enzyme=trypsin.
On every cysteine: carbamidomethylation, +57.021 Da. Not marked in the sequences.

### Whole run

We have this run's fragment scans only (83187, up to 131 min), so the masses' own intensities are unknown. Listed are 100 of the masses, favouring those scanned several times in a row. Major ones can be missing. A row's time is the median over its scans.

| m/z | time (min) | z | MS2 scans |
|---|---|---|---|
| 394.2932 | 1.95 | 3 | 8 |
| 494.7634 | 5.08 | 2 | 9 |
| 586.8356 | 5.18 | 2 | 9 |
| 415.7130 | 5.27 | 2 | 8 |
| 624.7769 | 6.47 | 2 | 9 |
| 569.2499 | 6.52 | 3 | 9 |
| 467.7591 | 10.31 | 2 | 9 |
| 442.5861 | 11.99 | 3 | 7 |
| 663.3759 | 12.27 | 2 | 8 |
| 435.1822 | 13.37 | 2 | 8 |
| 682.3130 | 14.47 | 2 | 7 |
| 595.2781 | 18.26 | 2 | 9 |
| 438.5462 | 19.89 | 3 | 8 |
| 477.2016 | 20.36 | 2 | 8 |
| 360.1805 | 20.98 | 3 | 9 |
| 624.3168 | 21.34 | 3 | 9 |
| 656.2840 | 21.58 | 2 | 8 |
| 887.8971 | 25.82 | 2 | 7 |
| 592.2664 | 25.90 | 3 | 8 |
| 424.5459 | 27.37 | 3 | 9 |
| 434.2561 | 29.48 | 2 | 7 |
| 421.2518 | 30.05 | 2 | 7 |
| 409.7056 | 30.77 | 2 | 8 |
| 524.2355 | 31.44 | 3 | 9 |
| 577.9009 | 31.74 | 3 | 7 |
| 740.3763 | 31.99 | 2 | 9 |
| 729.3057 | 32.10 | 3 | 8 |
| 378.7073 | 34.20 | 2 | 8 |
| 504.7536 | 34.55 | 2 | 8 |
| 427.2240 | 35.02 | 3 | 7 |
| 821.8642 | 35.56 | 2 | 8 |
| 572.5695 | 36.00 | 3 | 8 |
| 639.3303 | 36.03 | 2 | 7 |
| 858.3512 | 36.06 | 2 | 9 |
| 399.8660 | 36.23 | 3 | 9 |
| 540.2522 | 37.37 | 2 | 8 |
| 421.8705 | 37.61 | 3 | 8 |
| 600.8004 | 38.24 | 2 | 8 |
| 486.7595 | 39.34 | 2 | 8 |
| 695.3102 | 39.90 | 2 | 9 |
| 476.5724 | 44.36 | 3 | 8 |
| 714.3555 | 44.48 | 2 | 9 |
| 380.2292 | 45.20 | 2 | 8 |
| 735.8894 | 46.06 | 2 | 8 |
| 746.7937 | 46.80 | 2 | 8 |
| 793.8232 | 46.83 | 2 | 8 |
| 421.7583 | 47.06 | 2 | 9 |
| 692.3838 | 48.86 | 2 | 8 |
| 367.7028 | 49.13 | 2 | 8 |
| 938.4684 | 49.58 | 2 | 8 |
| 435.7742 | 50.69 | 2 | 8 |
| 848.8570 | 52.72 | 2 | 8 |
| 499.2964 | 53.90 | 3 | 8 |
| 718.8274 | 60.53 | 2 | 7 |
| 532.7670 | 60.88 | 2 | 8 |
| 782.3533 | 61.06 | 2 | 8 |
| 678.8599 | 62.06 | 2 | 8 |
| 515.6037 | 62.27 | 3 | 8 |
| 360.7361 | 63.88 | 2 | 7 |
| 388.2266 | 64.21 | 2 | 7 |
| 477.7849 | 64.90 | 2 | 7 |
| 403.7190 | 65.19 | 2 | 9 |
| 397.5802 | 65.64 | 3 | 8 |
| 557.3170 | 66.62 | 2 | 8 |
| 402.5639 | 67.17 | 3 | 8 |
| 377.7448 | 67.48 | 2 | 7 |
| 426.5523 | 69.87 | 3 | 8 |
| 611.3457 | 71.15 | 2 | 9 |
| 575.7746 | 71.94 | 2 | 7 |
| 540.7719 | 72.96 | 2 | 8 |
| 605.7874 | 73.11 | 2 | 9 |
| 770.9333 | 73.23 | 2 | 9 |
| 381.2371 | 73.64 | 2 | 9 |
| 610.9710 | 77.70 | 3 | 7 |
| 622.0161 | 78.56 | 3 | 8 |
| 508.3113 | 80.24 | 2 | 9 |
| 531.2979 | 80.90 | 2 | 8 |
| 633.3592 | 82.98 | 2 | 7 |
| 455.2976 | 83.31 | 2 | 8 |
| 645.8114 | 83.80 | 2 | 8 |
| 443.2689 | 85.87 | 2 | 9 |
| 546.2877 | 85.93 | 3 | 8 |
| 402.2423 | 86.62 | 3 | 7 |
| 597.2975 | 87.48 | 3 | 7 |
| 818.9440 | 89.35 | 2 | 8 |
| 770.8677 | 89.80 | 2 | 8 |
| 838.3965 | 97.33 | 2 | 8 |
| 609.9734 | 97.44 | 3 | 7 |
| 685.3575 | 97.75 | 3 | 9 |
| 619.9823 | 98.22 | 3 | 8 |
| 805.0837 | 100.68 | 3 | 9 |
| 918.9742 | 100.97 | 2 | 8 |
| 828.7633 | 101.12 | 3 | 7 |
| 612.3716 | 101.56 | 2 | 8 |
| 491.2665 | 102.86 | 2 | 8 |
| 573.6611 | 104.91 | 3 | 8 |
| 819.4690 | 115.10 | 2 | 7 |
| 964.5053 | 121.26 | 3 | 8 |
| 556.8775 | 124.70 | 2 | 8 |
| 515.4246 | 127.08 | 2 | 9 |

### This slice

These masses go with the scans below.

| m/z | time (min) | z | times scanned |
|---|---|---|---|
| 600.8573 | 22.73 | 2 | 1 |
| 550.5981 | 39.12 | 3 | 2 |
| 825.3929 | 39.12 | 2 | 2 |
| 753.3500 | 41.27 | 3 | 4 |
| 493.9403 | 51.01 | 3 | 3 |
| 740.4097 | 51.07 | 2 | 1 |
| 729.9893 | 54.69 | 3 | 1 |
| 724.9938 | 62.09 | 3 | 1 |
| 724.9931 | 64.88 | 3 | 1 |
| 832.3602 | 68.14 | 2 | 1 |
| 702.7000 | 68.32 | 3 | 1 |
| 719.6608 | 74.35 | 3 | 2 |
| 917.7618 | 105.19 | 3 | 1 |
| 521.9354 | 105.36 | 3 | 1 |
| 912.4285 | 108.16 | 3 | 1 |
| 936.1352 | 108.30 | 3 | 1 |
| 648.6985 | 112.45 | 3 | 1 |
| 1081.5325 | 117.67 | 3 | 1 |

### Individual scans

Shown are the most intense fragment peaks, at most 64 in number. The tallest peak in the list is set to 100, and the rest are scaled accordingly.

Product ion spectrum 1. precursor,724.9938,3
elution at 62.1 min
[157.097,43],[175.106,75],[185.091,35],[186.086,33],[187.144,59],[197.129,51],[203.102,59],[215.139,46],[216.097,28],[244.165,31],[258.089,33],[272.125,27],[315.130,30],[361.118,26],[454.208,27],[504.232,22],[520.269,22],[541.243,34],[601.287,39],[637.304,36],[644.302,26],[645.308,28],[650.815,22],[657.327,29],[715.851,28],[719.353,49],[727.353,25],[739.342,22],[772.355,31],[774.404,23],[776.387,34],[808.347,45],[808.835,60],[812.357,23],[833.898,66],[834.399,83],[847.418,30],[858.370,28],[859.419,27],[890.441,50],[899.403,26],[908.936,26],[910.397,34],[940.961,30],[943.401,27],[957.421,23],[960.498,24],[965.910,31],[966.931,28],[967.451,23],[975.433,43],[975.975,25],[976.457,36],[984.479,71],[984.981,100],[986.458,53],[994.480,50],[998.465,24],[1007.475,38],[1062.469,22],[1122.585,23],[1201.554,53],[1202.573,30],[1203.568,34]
What it could be:
* AGINTVEELCNKTSDDM[Oxidation]MK as its M+1 isotope (very low)
* AGINTVEELCNKTSDDMM[Oxidation]K as its M+1 isotope (very low)
Too few site-determining ions to place the modification firmly.
Marked peaks (top candidate):
b_13²⁺: 715.851
y_13²⁺: 808.835
y_14²⁺: 858.370
y_16²⁺: 965.910
b_11: 1201.554

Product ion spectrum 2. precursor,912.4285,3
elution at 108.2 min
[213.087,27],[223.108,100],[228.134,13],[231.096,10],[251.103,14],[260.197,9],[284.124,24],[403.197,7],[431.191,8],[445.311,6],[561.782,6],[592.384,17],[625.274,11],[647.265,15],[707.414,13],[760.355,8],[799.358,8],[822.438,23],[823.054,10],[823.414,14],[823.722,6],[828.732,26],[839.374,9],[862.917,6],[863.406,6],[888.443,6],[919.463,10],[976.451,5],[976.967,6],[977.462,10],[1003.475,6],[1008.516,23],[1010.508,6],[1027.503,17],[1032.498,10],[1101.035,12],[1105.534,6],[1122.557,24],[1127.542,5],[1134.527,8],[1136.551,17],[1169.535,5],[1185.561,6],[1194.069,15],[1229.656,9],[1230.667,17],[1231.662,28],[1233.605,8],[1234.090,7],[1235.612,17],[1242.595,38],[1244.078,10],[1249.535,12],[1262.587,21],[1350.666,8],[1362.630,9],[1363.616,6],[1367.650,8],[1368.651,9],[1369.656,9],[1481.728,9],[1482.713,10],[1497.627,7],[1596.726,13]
What it could be:
* SYPDAFTDLKDMDINWDDFGKLK as its M+1 isotope (high)
Marked peaks:
int. PD: 213.087
a_2: 223.108
int. IN: 228.134
b_2: 251.103
y_2: 260.197
int. PDA: 284.124
int. PDAF: 431.191
y_4: 445.311
y_9²⁺: 561.782
y_5: 592.384
int. PDAFTD: 647.265
y_6: 707.414
y_7: 822.438
y_21³⁺: 828.732
y_14²⁺: 862.917
y_15²⁺: 919.463
y_16²⁺: 976.967
y_16²⁺ isotope: 977.462
y_8: 1008.516
y_17²⁺: 1027.503
y_18²⁺: 1101.035
y_9-NH3: 1105.534
y_9: 1122.557
y_19-H2O²⁺: 1127.542
y_19²⁺: 1136.551
y_20-NH3²⁺: 1185.561
y_20²⁺: 1194.069
y_21-H2O²⁺: 1233.605
y_21-NH3²⁺: 1234.090
y_21²⁺: 1242.595
y_11: 1350.666
y_12: 1481.728
y_13: 1596.726

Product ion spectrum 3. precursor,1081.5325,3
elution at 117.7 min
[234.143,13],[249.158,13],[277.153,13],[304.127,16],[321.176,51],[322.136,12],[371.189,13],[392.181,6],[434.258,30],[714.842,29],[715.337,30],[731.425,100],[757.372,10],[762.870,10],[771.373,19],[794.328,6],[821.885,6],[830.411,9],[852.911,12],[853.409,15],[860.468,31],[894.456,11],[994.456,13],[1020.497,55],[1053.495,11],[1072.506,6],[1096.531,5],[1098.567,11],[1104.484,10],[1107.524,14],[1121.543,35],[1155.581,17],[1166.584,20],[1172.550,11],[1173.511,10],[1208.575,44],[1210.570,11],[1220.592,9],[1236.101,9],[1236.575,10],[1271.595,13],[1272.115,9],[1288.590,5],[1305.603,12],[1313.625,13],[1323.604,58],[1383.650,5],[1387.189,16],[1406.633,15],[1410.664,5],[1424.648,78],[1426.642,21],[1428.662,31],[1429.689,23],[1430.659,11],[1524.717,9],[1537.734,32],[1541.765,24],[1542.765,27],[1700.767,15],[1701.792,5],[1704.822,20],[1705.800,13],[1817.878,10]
What it could be:
* GTYLDNFKNLFDLYITDSTCEPSLLSSK as its M+1 isotope (high)
Marked peaks:
y_2: 234.143
int. YL-CO: 249.158
int. YL: 277.153
b_3-H2O: 304.127
y_3: 321.176
b_3: 322.136
int. YLD: 392.181
y_4: 434.258
b_12²⁺: 714.842
y_7: 731.425
b_13-NH3²⁺: 762.870
b_13²⁺: 771.373
b_7-NH3: 794.328
b_14²⁺: 852.911
b_14²⁺ isotope: 853.409
y_8: 860.468
y_9: 1020.497
b_9: 1053.495
y_10: 1121.543
b_10: 1166.584
y_11: 1208.575
y_12-H2O: 1305.603
y_12: 1323.604
y_13-H2O: 1406.633
b_12-H2O: 1410.664
y_13: 1424.648
b_12: 1428.662
b_13-NH3: 1524.717
y_14: 1537.734
b_13: 1541.765
b_13 isotope: 1542.765
b_14: 1704.822

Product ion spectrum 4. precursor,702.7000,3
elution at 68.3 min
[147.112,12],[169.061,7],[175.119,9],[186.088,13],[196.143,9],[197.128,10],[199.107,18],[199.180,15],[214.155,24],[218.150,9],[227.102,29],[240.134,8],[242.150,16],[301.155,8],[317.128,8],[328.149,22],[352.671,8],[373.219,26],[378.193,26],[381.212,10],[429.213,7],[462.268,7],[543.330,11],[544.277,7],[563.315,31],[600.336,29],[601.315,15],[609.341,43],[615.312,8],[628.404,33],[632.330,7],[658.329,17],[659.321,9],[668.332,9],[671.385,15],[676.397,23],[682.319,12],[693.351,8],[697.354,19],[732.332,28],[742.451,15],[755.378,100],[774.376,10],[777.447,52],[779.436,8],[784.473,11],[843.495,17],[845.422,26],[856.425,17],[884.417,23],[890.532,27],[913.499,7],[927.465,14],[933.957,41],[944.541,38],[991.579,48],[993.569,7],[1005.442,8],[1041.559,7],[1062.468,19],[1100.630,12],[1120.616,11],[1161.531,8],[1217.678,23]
What it could be: unassigned
Seems to contain ions of: KANDM[Oxidation]GVICGVTTNPSLIAK (3+, m/z 702.36): y_1 147.112, y_2 218.150, y_6 628.404, b_7 732.332, y_7 742.451, y_8 843.495, b_8 845.422, y_9 944.541, b_9 1005.442, b_10 1062.468, y_11 1100.630, b_11 1161.531

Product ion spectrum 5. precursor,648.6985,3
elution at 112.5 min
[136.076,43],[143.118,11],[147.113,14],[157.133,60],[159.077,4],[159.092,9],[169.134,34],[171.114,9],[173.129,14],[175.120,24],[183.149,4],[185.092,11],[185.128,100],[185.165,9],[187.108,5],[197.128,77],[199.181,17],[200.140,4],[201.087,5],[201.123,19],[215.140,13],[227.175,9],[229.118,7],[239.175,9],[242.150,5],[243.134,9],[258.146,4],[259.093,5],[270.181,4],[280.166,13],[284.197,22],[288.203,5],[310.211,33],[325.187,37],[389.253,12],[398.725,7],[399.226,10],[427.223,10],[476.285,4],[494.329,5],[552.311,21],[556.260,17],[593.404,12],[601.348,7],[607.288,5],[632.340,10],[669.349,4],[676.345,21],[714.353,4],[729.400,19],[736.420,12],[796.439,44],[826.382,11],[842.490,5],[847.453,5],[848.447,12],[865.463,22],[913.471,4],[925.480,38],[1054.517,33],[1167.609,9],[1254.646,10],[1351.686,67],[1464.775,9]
What it could be:
* ALVPVLPSIEEFPYTIR (high)
Marked peaks:
imm(Y): 136.076
a_2: 157.133
int. VP-CO: 169.134
int. SI-CO: 173.129
y_1: 175.120
int. PS: 185.092
b_2: 185.128
int. VP: 197.128
int. SI: 201.123
int. TI: 215.140
int. IE: 243.134
int. EE: 259.093
b_3: 284.197
y_2: 288.203
int. LVP: 310.211
y_5²⁺: 325.187
y_3: 389.253
y_6²⁺: 398.725
y_4: 552.311
int. PSIEE: 556.260
b_6: 593.404
y_5-NH3: 632.340
y_11²⁺: 676.345
y_6: 796.439
y_7: 925.480
y_8: 1054.517
y_9: 1167.609
y_10: 1254.646
y_11: 1351.686
y_12: 1464.775

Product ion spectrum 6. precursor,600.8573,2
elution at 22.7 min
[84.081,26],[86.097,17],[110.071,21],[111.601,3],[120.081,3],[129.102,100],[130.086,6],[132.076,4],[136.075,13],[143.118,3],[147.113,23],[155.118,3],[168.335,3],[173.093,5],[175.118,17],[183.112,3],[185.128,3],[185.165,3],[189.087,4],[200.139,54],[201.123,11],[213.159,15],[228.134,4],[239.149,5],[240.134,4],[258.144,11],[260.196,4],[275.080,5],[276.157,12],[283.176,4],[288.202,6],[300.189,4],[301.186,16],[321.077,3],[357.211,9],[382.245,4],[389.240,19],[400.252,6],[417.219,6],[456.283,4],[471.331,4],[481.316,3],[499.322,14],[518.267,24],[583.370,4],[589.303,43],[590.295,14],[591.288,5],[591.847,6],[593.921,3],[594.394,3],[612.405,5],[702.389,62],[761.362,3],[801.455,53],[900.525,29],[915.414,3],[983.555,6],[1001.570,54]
What it could be:
* AKTVVIATGGAGR (high)
Marked peaks:
imm(K-NH3): 84.081
imm(L/I): 86.097
int. AT: 173.093
y_1: 175.118
b_2-NH3: 183.112
int. IA: 185.128
int. VI-CO: 185.165
b_2: 200.139
int. TV: 201.123
int. VI: 213.159
b_3-H2O: 283.176
int. TVV: 300.189
b_3: 301.186
b_4-H2O: 382.245
b_4: 400.252
y_5: 417.219
a_5: 471.331
b_5-H2O: 481.316
b_5: 499.322
y_6: 518.267
y_7: 589.303
parent-H2O²⁺: 591.847
b_6-H2O: 594.394
b_6: 612.405
y_8: 702.389
y_9: 801.455
y_10: 900.525
y_11-H2O: 983.555
y_11: 1001.570

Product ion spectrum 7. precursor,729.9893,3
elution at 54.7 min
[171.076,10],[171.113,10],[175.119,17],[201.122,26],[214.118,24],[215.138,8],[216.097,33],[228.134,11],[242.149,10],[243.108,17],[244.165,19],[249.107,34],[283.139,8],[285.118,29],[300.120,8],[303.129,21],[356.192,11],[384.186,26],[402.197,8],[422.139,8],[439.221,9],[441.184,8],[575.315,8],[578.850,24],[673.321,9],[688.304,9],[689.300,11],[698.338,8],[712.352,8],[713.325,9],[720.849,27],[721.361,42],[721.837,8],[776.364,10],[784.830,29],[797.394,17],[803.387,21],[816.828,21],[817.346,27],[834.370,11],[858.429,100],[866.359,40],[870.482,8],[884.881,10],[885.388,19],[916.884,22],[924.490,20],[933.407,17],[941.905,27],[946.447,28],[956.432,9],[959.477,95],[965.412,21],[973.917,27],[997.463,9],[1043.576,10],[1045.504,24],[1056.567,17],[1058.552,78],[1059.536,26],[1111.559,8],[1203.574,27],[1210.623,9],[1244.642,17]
What it could be:
* AGINTVEELCNKTSDDM[Oxidation]M[Oxidation]K (medium)
Marked peaks:
b_3: 242.149
b_4: 356.192
b_5-H2O: 439.221
y_3: 441.184
y_13-CH4SO²⁺: 784.830
y_13²⁺: 816.828
y_14-CH4SO²⁺: 834.370
y_14²⁺: 866.359
y_15²⁺: 916.884
y_16-CH4SO²⁺: 941.905
y_16-NH3²⁺: 965.412
y_16²⁺: 973.917

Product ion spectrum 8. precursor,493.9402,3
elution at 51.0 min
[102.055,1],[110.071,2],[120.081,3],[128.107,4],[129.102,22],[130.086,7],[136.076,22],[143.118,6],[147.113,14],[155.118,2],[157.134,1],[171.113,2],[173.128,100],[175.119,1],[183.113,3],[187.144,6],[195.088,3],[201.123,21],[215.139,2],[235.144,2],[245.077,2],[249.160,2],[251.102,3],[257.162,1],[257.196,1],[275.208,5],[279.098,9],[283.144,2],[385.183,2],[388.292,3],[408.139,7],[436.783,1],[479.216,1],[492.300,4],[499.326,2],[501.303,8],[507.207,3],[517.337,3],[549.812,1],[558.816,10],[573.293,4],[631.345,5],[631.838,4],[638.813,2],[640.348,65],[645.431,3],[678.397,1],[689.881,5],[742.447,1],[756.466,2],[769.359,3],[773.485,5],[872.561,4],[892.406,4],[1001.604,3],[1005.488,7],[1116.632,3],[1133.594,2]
What it could be:
* TVYDEVQKEIKK (high)
Marked peaks:
imm(E): 102.055
y_1-H2O: 129.102
y_1-NH3: 130.086
imm(Y): 136.076
y_1: 147.113
a_2: 173.128
b_2-H2O: 183.113
b_2: 201.123
int. DE: 245.077
int. YD-CO: 251.102
int. QK: 257.162
y_2-H2O: 257.196
y_2: 275.208
int. YD: 279.098
y_3: 388.292
int. YDE: 408.139
y_7²⁺: 436.783
b_4: 479.216
y_8-H2O²⁺: 492.300
y_4-H2O: 499.326
y_8²⁺: 501.303
int. VYDE: 507.207
y_4: 517.337
y_9-H2O²⁺: 549.812
y_9²⁺: 558.816
y_10-H2O²⁺: 631.345
y_10-NH3²⁺: 631.838
y_10²⁺: 640.348
y_5: 645.431
y_11²⁺: 689.881
y_6-NH3: 756.466
y_6: 773.485
y_7: 872.561
y_8: 1001.604
y_9: 1116.632

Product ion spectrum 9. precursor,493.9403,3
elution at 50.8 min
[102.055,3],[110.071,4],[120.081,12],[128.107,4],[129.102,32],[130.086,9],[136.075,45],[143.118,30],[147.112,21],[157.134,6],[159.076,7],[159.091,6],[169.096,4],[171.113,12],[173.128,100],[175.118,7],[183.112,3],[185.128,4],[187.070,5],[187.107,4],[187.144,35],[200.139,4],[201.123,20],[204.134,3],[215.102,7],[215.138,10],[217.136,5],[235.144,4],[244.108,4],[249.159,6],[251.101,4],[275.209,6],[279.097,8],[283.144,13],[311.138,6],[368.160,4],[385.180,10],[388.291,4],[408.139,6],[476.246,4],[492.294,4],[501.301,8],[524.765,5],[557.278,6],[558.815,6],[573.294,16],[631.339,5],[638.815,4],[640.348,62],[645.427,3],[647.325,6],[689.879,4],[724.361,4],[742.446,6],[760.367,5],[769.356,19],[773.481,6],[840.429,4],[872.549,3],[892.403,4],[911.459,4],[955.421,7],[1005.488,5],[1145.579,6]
The same precursor as scan 8 and at about the same time. Recurring here: scan 8's y_3, y_5, y_6, y_7, y_8²⁺, y_9²⁺, y_10²⁺ and y_11²⁺.
What it could be:
* TVYDEVQKEIKK (high)
Marked peaks:
imm(E): 102.055
y_1-H2O: 129.102
y_1-NH3: 130.086
imm(Y): 136.075
y_1: 147.112
a_2: 173.128
b_2-H2O: 183.112
b_2: 201.123
int. YD-CO: 251.101
y_2: 275.209
int. YD: 279.097
y_3: 388.291
int. YDE: 408.139
y_8-H2O²⁺: 492.294
y_8²⁺: 501.301
y_9²⁺: 558.815
y_10-H2O²⁺: 631.339
y_10²⁺: 640.348
y_5: 645.427
y_11²⁺: 689.879
y_6: 773.481
y_7: 872.549

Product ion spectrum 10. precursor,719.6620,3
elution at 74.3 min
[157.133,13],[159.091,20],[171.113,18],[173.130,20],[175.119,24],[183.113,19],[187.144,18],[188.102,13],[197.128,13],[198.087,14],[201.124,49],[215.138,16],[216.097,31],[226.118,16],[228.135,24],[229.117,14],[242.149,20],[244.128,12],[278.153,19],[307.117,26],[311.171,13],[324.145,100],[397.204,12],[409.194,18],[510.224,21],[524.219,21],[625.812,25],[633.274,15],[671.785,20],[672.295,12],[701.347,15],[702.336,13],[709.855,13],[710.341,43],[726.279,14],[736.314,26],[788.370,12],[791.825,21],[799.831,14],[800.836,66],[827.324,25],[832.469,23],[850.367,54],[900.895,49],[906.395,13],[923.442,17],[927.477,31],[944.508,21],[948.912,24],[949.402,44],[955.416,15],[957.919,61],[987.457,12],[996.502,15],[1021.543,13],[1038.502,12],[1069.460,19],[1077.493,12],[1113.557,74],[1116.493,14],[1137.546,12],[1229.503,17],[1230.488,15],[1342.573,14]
What it could be:
* AGINTVEELCNKTSDDMMK as its M+1 isotope (high)
Marked peaks:
b_3: 242.149
y_2: 278.153
y_3: 409.194
y_4: 524.219
y_11²⁺: 671.785
y_6: 726.279
y_12²⁺: 736.314
y_13-H2O²⁺: 791.825
y_13²⁺: 800.836
y_7: 827.324
y_14²⁺: 850.367
y_15²⁺: 900.895
b_9: 927.477
y_16-H2O²⁺: 948.912
y_16-NH3²⁺: 949.402
y_8: 955.416
y_16²⁺: 957.919
y_9: 1069.460
y_10: 1229.503
y_11: 1342.573

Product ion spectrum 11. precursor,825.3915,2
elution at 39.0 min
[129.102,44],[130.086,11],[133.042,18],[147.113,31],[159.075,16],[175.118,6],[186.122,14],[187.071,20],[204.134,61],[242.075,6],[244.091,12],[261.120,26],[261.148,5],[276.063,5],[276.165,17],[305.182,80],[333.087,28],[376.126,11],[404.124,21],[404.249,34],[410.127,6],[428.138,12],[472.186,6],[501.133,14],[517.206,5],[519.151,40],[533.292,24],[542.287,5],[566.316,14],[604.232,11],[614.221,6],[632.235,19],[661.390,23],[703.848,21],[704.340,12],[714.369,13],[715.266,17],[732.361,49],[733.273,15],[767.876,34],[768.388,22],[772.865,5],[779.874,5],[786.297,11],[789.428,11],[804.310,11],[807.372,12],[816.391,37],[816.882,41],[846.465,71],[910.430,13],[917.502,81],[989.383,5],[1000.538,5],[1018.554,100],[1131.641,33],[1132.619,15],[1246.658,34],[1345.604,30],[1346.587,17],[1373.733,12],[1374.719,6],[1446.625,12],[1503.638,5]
What it could be:
* DAGCDLTAGQKEVTGK (high)
Marked peaks:
y_1-H2O: 129.102
y_1-NH3: 130.086
imm(C(cam)): 133.042
y_1: 147.113
a_2: 159.075
y_2-H2O: 186.122
b_2: 187.071
y_2: 204.134
b_3: 244.091
int. CD: 276.063
y_3: 305.182
int. GCD: 333.087
a_4: 376.126
b_4: 404.124
y_4: 404.249
b_5-H2O: 501.133
b_5: 519.151
y_5: 533.292
y_11²⁺: 566.316
b_6-H2O: 614.221
b_6: 632.235
y_6: 661.390
y_13²⁺: 703.848
b_7-H2O: 715.266
y_14²⁺: 732.361
b_7: 733.273
y_15²⁺: 767.876
b_8-H2O: 786.297
b_8: 804.310
parent-H2O²⁺: 816.391
parent-NH3²⁺: 816.882
y_8: 846.465
y_9: 917.502
b_10: 989.383
y_10-H2O: 1000.538
y_10: 1018.554
y_11: 1131.641
y_12: 1246.658
b_13: 1345.604
b_14: 1446.625

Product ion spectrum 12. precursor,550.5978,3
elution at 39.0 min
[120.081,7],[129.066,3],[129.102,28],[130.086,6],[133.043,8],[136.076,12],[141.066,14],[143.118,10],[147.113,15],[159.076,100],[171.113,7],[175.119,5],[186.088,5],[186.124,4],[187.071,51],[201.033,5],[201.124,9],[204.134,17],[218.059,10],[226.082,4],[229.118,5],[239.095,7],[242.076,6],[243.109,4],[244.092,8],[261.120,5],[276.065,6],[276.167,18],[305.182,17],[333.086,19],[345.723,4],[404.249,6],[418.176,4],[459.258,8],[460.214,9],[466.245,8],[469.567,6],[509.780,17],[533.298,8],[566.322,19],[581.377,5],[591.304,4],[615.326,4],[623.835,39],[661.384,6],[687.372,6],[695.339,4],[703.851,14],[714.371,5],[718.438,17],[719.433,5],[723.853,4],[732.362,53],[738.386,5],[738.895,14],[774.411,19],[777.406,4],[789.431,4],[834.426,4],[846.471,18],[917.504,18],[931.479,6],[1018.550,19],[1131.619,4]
The same neutral mass as scan 11, at another charge and at about the same time. The peaks in common include that scan's y_5, y_6, y_8, y_9, y_10, y_11²⁺, y_13²⁺ and y_14²⁺.
What it could be:
* DAGCDLTAGQKEVTGK (high)
Marked peaks:
int. AG: 129.066
y_1-H2O: 129.102
y_1-NH3: 130.086
imm(C(cam)): 133.043
y_1: 147.113
a_2: 159.076
int. GQ: 186.088
y_2-H2O: 186.124
b_2: 187.071
int. VT: 201.124
y_2: 204.134
int. GC: 218.059
b_3-H2O: 226.082
int. DL: 229.118
b_3: 244.092
int. CD: 276.065
y_3: 305.182
int. GCD: 333.086
y_4: 404.249
y_9²⁺: 459.258
y_13³⁺: 469.567
y_10²⁺: 509.780
y_5: 533.298
y_11²⁺: 566.322
y_12-NH3²⁺: 615.326
y_12²⁺: 623.835
y_6: 661.384
y_13-NH3²⁺: 695.339
y_13²⁺: 703.851
y_14-NH3²⁺: 723.853
y_14²⁺: 732.362
y_8: 846.471
y_9: 917.504
y_10: 1018.550

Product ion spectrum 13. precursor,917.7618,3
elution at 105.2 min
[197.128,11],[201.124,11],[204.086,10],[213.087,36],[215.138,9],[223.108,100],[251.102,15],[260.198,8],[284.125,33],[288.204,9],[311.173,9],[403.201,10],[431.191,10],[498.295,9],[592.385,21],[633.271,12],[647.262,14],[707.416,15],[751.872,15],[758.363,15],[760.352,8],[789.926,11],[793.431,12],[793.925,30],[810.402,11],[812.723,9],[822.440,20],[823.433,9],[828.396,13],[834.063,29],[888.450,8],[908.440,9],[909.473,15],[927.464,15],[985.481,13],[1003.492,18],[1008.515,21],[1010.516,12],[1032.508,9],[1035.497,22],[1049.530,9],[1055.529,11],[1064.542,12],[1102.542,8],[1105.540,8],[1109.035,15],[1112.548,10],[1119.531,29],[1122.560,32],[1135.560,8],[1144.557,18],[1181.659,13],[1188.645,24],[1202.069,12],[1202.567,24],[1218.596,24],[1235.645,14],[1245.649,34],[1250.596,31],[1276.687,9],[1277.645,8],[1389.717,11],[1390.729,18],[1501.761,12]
What it could be:
* SYPDAFTDLKDM[Oxidation]DINWDDFGKLK as its M+1 isotope (high)
Marked peaks:
a_2: 223.108
b_2: 251.102
y_2: 260.198
int. PDA: 284.125
y_5: 592.385
y_6: 707.416
y_7: 822.440
y_21³⁺: 834.063
y_15²⁺: 927.464
y_8: 1008.515
y_17²⁺: 1035.497
y_9-NH3: 1105.540
y_18²⁺: 1109.035
y_19-CH4SO²⁺: 1112.548
y_9: 1122.560
y_19-H2O²⁺: 1135.560
y_19²⁺: 1144.557
y_20²⁺: 1202.069
y_20²⁺ isotope: 1202.567
y_21-CH4SO²⁺: 1218.596
y_10: 1235.645
y_21²⁺: 1250.596

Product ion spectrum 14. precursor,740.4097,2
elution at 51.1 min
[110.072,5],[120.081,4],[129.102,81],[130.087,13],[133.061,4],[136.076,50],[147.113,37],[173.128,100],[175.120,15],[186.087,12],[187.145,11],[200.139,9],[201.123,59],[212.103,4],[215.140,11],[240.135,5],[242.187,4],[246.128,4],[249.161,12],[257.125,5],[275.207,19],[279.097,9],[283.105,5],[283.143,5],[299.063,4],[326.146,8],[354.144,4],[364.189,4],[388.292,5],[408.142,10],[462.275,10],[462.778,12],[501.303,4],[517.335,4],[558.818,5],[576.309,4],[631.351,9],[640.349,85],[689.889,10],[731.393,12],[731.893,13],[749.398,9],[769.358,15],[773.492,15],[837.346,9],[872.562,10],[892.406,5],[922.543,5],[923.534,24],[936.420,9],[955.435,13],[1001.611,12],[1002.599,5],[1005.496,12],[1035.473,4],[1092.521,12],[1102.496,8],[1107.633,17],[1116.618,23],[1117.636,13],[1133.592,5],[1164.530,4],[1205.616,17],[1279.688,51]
Same neutral mass as scan 9, at another charge and at about the same time. Recurring here: that scan's y_2, y_3, y_6, y_7, y_8²⁺, y_9²⁺, y_10²⁺ and y_11²⁺.
What it could be:
* TVYDEVQKEIKK (high)
Marked peaks:
y_1-H2O: 129.102
y_1-NH3: 130.087
imm(Y): 136.076
y_1: 147.113
a_2: 173.128
b_2: 201.123
int. IK: 242.187
y_2: 275.207
int. YD: 279.097
b_3: 364.189
y_3: 388.292
int. YDE: 408.142
y_8²⁺: 501.303
y_4: 517.335
y_9²⁺: 558.818
y_10-H2O²⁺: 631.351
y_10²⁺: 640.349
y_11²⁺: 689.889
parent-H2O²⁺: 731.393
parent-NH3²⁺: 731.893
y_6: 773.492
y_7: 872.562
y_8: 1001.611
b_9: 1092.521
y_9: 1116.618
b_10: 1205.616
y_10: 1279.688

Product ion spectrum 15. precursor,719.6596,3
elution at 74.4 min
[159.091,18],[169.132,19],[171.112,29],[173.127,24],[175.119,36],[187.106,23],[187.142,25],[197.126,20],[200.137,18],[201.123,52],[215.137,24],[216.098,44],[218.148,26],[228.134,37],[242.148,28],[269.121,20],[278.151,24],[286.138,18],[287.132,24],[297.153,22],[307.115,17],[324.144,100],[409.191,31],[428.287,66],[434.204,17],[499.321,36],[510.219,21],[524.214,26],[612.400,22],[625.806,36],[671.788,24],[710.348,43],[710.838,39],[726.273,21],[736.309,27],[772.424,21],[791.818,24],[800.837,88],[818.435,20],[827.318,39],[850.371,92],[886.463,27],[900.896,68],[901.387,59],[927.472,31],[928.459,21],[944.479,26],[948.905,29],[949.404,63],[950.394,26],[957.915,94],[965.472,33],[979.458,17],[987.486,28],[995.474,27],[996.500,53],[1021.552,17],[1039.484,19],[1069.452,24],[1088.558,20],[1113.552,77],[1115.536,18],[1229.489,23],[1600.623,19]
What it could be:
* AGINTVEELCNKTSDDMMK as its M+1 isotope (high)
Marked peaks:
b_3: 242.148
y_2: 278.151
y_3: 409.191
y_4: 524.214
y_11²⁺: 671.788
y_6: 726.273
y_12²⁺: 736.309
y_13-H2O²⁺: 791.818
y_13²⁺: 800.837
y_7: 827.318
y_14²⁺: 850.371
y_15²⁺: 900.896
b_9: 927.472
y_16-H2O²⁺: 948.905
y_16-NH3²⁺: 949.404
y_16²⁺: 957.915
y_9: 1069.452
y_10: 1229.489

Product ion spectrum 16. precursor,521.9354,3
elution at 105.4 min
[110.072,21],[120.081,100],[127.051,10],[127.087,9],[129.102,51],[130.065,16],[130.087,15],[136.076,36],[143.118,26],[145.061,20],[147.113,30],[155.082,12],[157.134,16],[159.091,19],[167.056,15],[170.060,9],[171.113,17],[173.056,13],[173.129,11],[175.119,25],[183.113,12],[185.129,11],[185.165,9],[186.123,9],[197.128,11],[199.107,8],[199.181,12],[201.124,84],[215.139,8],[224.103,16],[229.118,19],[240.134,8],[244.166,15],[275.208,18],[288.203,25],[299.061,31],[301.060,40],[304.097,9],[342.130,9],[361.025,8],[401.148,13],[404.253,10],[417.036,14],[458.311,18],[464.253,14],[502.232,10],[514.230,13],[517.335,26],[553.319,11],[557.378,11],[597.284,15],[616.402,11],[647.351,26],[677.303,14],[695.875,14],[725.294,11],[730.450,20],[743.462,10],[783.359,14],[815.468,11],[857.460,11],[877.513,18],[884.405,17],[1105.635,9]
What it could be:
* DGPGMDLFNVLEKK as its M+1 isotope (high)
Marked peaks:
imm(F): 120.081
y_1-H2O: 129.102
y_1-NH3: 130.087
a_2: 145.061
y_1: 147.113
b_2: 173.056
y_2: 275.208
int. GMD: 304.097
int. PGMD: 401.148
y_3: 404.253
y_12³⁺: 464.253
y_4: 517.335
y_9²⁺: 553.319
y_5: 616.402
y_11²⁺: 647.351
y_12²⁺: 695.875
y_6: 730.450
y_7: 877.513
y_9: 1105.635

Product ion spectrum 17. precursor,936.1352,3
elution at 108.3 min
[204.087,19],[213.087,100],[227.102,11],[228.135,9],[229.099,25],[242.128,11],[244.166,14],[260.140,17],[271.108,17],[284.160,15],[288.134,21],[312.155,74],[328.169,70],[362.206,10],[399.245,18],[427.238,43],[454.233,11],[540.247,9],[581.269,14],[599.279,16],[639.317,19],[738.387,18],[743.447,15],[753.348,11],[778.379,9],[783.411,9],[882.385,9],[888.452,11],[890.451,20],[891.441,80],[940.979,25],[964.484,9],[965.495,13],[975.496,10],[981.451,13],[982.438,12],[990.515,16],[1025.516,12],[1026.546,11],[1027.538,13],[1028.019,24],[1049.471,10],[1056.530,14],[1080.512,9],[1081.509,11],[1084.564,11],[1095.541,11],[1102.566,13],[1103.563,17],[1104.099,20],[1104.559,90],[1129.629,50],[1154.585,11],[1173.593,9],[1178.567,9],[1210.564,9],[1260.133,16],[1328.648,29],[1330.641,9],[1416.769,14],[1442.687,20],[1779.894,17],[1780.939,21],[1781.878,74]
What it could be:
* WTPDVPMVVPEINPEHFDVIESQK (fairly high)
Marked peaks:
a_2: 260.140
b_2: 288.134
int. PDV: 312.155
int. VPM: 328.169
y_3: 362.206
int. VPMV: 427.238
int. PEIN: 454.233
int. PDVPM: 540.247
b_5-H2O: 581.269
b_5: 599.279
int. PDVPMV: 639.317
y_13²⁺: 778.379
y_15²⁺: 891.441
y_16²⁺: 940.979
y_8: 965.495
y_17²⁺: 990.515
b_9: 1025.516
y_19-H2O²⁺: 1095.541
y_9: 1102.566
y_9 isotope: 1103.563
y_19²⁺: 1104.559
y_22²⁺: 1260.133
y_11: 1328.648
b_23²⁺: 1330.641
y_12: 1442.687
y_15: 1781.878

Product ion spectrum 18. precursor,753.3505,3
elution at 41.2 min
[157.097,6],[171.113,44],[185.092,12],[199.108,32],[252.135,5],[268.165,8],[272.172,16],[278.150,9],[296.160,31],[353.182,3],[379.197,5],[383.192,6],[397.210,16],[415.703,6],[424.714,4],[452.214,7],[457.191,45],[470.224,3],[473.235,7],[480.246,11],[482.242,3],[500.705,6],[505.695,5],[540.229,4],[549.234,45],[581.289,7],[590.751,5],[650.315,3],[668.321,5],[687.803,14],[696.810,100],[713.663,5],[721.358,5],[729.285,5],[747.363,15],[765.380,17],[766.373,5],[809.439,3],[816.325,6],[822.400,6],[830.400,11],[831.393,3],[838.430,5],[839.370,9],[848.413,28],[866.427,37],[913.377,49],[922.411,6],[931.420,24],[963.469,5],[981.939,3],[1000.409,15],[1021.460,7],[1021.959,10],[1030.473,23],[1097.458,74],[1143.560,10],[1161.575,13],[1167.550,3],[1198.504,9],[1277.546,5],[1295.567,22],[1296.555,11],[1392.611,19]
What it could be:
* TPPTPSPSTPPTPSPSCCHPR (fairly high)
* PTPTPSPSTPPTPSPSCCHPR (very low)
The order of two neighbouring residues is in doubt.
Marked peaks (top candidate):
int. PS-CO: 157.097
a_2: 171.113
int. PS: 185.092
b_2: 199.108
a_3: 268.165
y_2: 272.172
b_3-H2O: 278.150
b_3: 296.160
b_4-H2O: 379.197
int. PTPS: 383.192
b_4: 397.210
y_7²⁺: 457.191
int. PSPST: 470.224
int. PPTPS: 480.246
y_8²⁺: 500.705
y_9-H2O²⁺: 540.229
y_9²⁺: 549.234
b_6: 581.289
y_10-H2O²⁺: 590.751
y_12-H2O²⁺: 687.803
y_12²⁺: 696.810
y_5: 729.285
b_8-H2O: 747.363
b_8: 765.380
y_6: 816.325
a_9: 838.430
y_15²⁺: 839.370
b_9-H2O: 848.413
b_9: 866.427
y_7: 913.377
y_17-H2O²⁺: 922.411
y_17²⁺: 931.420
b_10: 963.469
y_18²⁺: 981.939
y_8: 1000.409
y_19-H2O²⁺: 1021.460
y_19-NH3²⁺: 1021.959
y_19²⁺: 1030.473
y_9: 1097.458
b_12-H2O: 1143.560
b_12: 1161.575
y_10: 1198.504
y_11-H2O: 1277.546
y_11: 1295.567
y_12: 1392.611

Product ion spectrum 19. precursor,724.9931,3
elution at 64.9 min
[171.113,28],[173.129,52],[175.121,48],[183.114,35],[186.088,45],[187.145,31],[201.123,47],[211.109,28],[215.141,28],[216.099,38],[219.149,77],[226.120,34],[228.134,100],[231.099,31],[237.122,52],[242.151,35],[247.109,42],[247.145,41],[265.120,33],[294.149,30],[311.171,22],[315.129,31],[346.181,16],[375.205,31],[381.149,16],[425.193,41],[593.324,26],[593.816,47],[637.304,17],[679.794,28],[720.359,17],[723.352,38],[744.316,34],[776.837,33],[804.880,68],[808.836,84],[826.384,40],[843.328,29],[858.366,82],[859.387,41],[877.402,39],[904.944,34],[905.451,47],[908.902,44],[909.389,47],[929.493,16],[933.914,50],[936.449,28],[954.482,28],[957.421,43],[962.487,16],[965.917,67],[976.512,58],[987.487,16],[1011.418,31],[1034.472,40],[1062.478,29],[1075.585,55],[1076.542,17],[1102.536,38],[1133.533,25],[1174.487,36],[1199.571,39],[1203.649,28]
What it could be:
* AGINTVEELCNKTSDDMM[Oxidation]K as its M+1 isotope (fairly high)
* AGINTVEELCNKTSDDM[Oxidation]MK as its M+1 isotope (very low)
Too few site-determining ions to place the modification firmly.
Marked peaks (top candidate):
b_3: 242.151
y_2: 294.149
y_3: 425.193
y_11²⁺: 679.794
y_12²⁺: 744.316
y_13-CH4SO²⁺: 776.837
y_13²⁺: 808.836
y_7: 843.328
y_14²⁺: 858.366
y_15²⁺: 908.902
y_16-CH4SO²⁺: 933.914
y_16²⁺: 965.917

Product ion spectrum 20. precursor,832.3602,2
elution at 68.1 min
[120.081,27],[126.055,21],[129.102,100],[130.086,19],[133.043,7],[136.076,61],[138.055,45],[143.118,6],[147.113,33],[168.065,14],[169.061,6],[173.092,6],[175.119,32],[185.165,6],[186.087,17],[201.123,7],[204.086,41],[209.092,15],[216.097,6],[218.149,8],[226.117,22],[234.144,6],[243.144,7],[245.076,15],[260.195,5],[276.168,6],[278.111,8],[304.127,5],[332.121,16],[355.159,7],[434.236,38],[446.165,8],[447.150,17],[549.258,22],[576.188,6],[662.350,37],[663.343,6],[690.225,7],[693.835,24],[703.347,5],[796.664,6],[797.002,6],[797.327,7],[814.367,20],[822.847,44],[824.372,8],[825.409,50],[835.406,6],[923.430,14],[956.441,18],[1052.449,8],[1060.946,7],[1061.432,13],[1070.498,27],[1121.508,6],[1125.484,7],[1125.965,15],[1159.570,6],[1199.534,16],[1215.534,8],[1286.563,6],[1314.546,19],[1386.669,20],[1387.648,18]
What it could be:
* QGYDENMYLDSATR as its M+1 isotope (high)
Marked peaks:
imm(Y): 136.076
b_2-NH3: 169.061
int. AT: 173.092
y_1: 175.119
b_2: 186.087
int. DE: 245.076
y_2: 276.168
b_3-NH3: 332.121
y_4: 434.236
b_4-H2O: 446.165
b_4-NH3: 447.150
y_5: 549.258
b_5-NH3: 576.188
y_6: 662.350
b_6-NH3: 690.225
parent-H2O²⁺: 822.847
y_7: 825.409
y_8: 956.441
y_9: 1070.498
y_10: 1199.534
y_11: 1314.546

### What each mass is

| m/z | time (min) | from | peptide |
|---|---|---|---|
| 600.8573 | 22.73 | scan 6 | AKTVVIATGGAGR |
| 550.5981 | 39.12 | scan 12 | DAGCDLTAGQKEVTGK |
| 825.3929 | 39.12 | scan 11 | DAGCDLTAGQKEVTGK |
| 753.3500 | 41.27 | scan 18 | TPPTPSPSTPPTPSPSCCHPR |
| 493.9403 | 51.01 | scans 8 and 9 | TVYDEVQKEIKK |
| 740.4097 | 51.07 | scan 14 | TVYDEVQKEIKK |
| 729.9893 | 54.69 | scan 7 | AGINTVEELCNKTSDDM[Oxidation]M[Oxidation]K (uncertain) |
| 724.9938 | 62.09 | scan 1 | AGINTVEELCNKTSDDM[Oxidation]MK as its M+1 isotope (only a guess) |
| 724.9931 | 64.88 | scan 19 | AGINTVEELCNKTSDDMM[Oxidation]K as its M+1 isotope (site uncertain) |
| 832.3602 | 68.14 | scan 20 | QGYDENMYLDSATR as its M+1 isotope |
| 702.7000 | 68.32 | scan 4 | not assigned |
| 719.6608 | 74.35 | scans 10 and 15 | AGINTVEELCNKTSDDMMK as its M+1 isotope |
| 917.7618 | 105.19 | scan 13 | SYPDAFTDLKDM[Oxidation]DINWDDFGKLK as its M+1 isotope |
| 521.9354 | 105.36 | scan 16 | DGPGMDLFNVLEKK as its M+1 isotope |
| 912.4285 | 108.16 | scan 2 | SYPDAFTDLKDMDINWDDFGKLK as its M+1 isotope |
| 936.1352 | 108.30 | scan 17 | WTPDVPMVVPEINPEHFDVIESQK |
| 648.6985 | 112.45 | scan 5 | ALVPVLPSIEEFPYTIR |
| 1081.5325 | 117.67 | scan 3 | GTYLDNFKNLFDLYITDSTCEPSLLSSK as its M+1 isotope |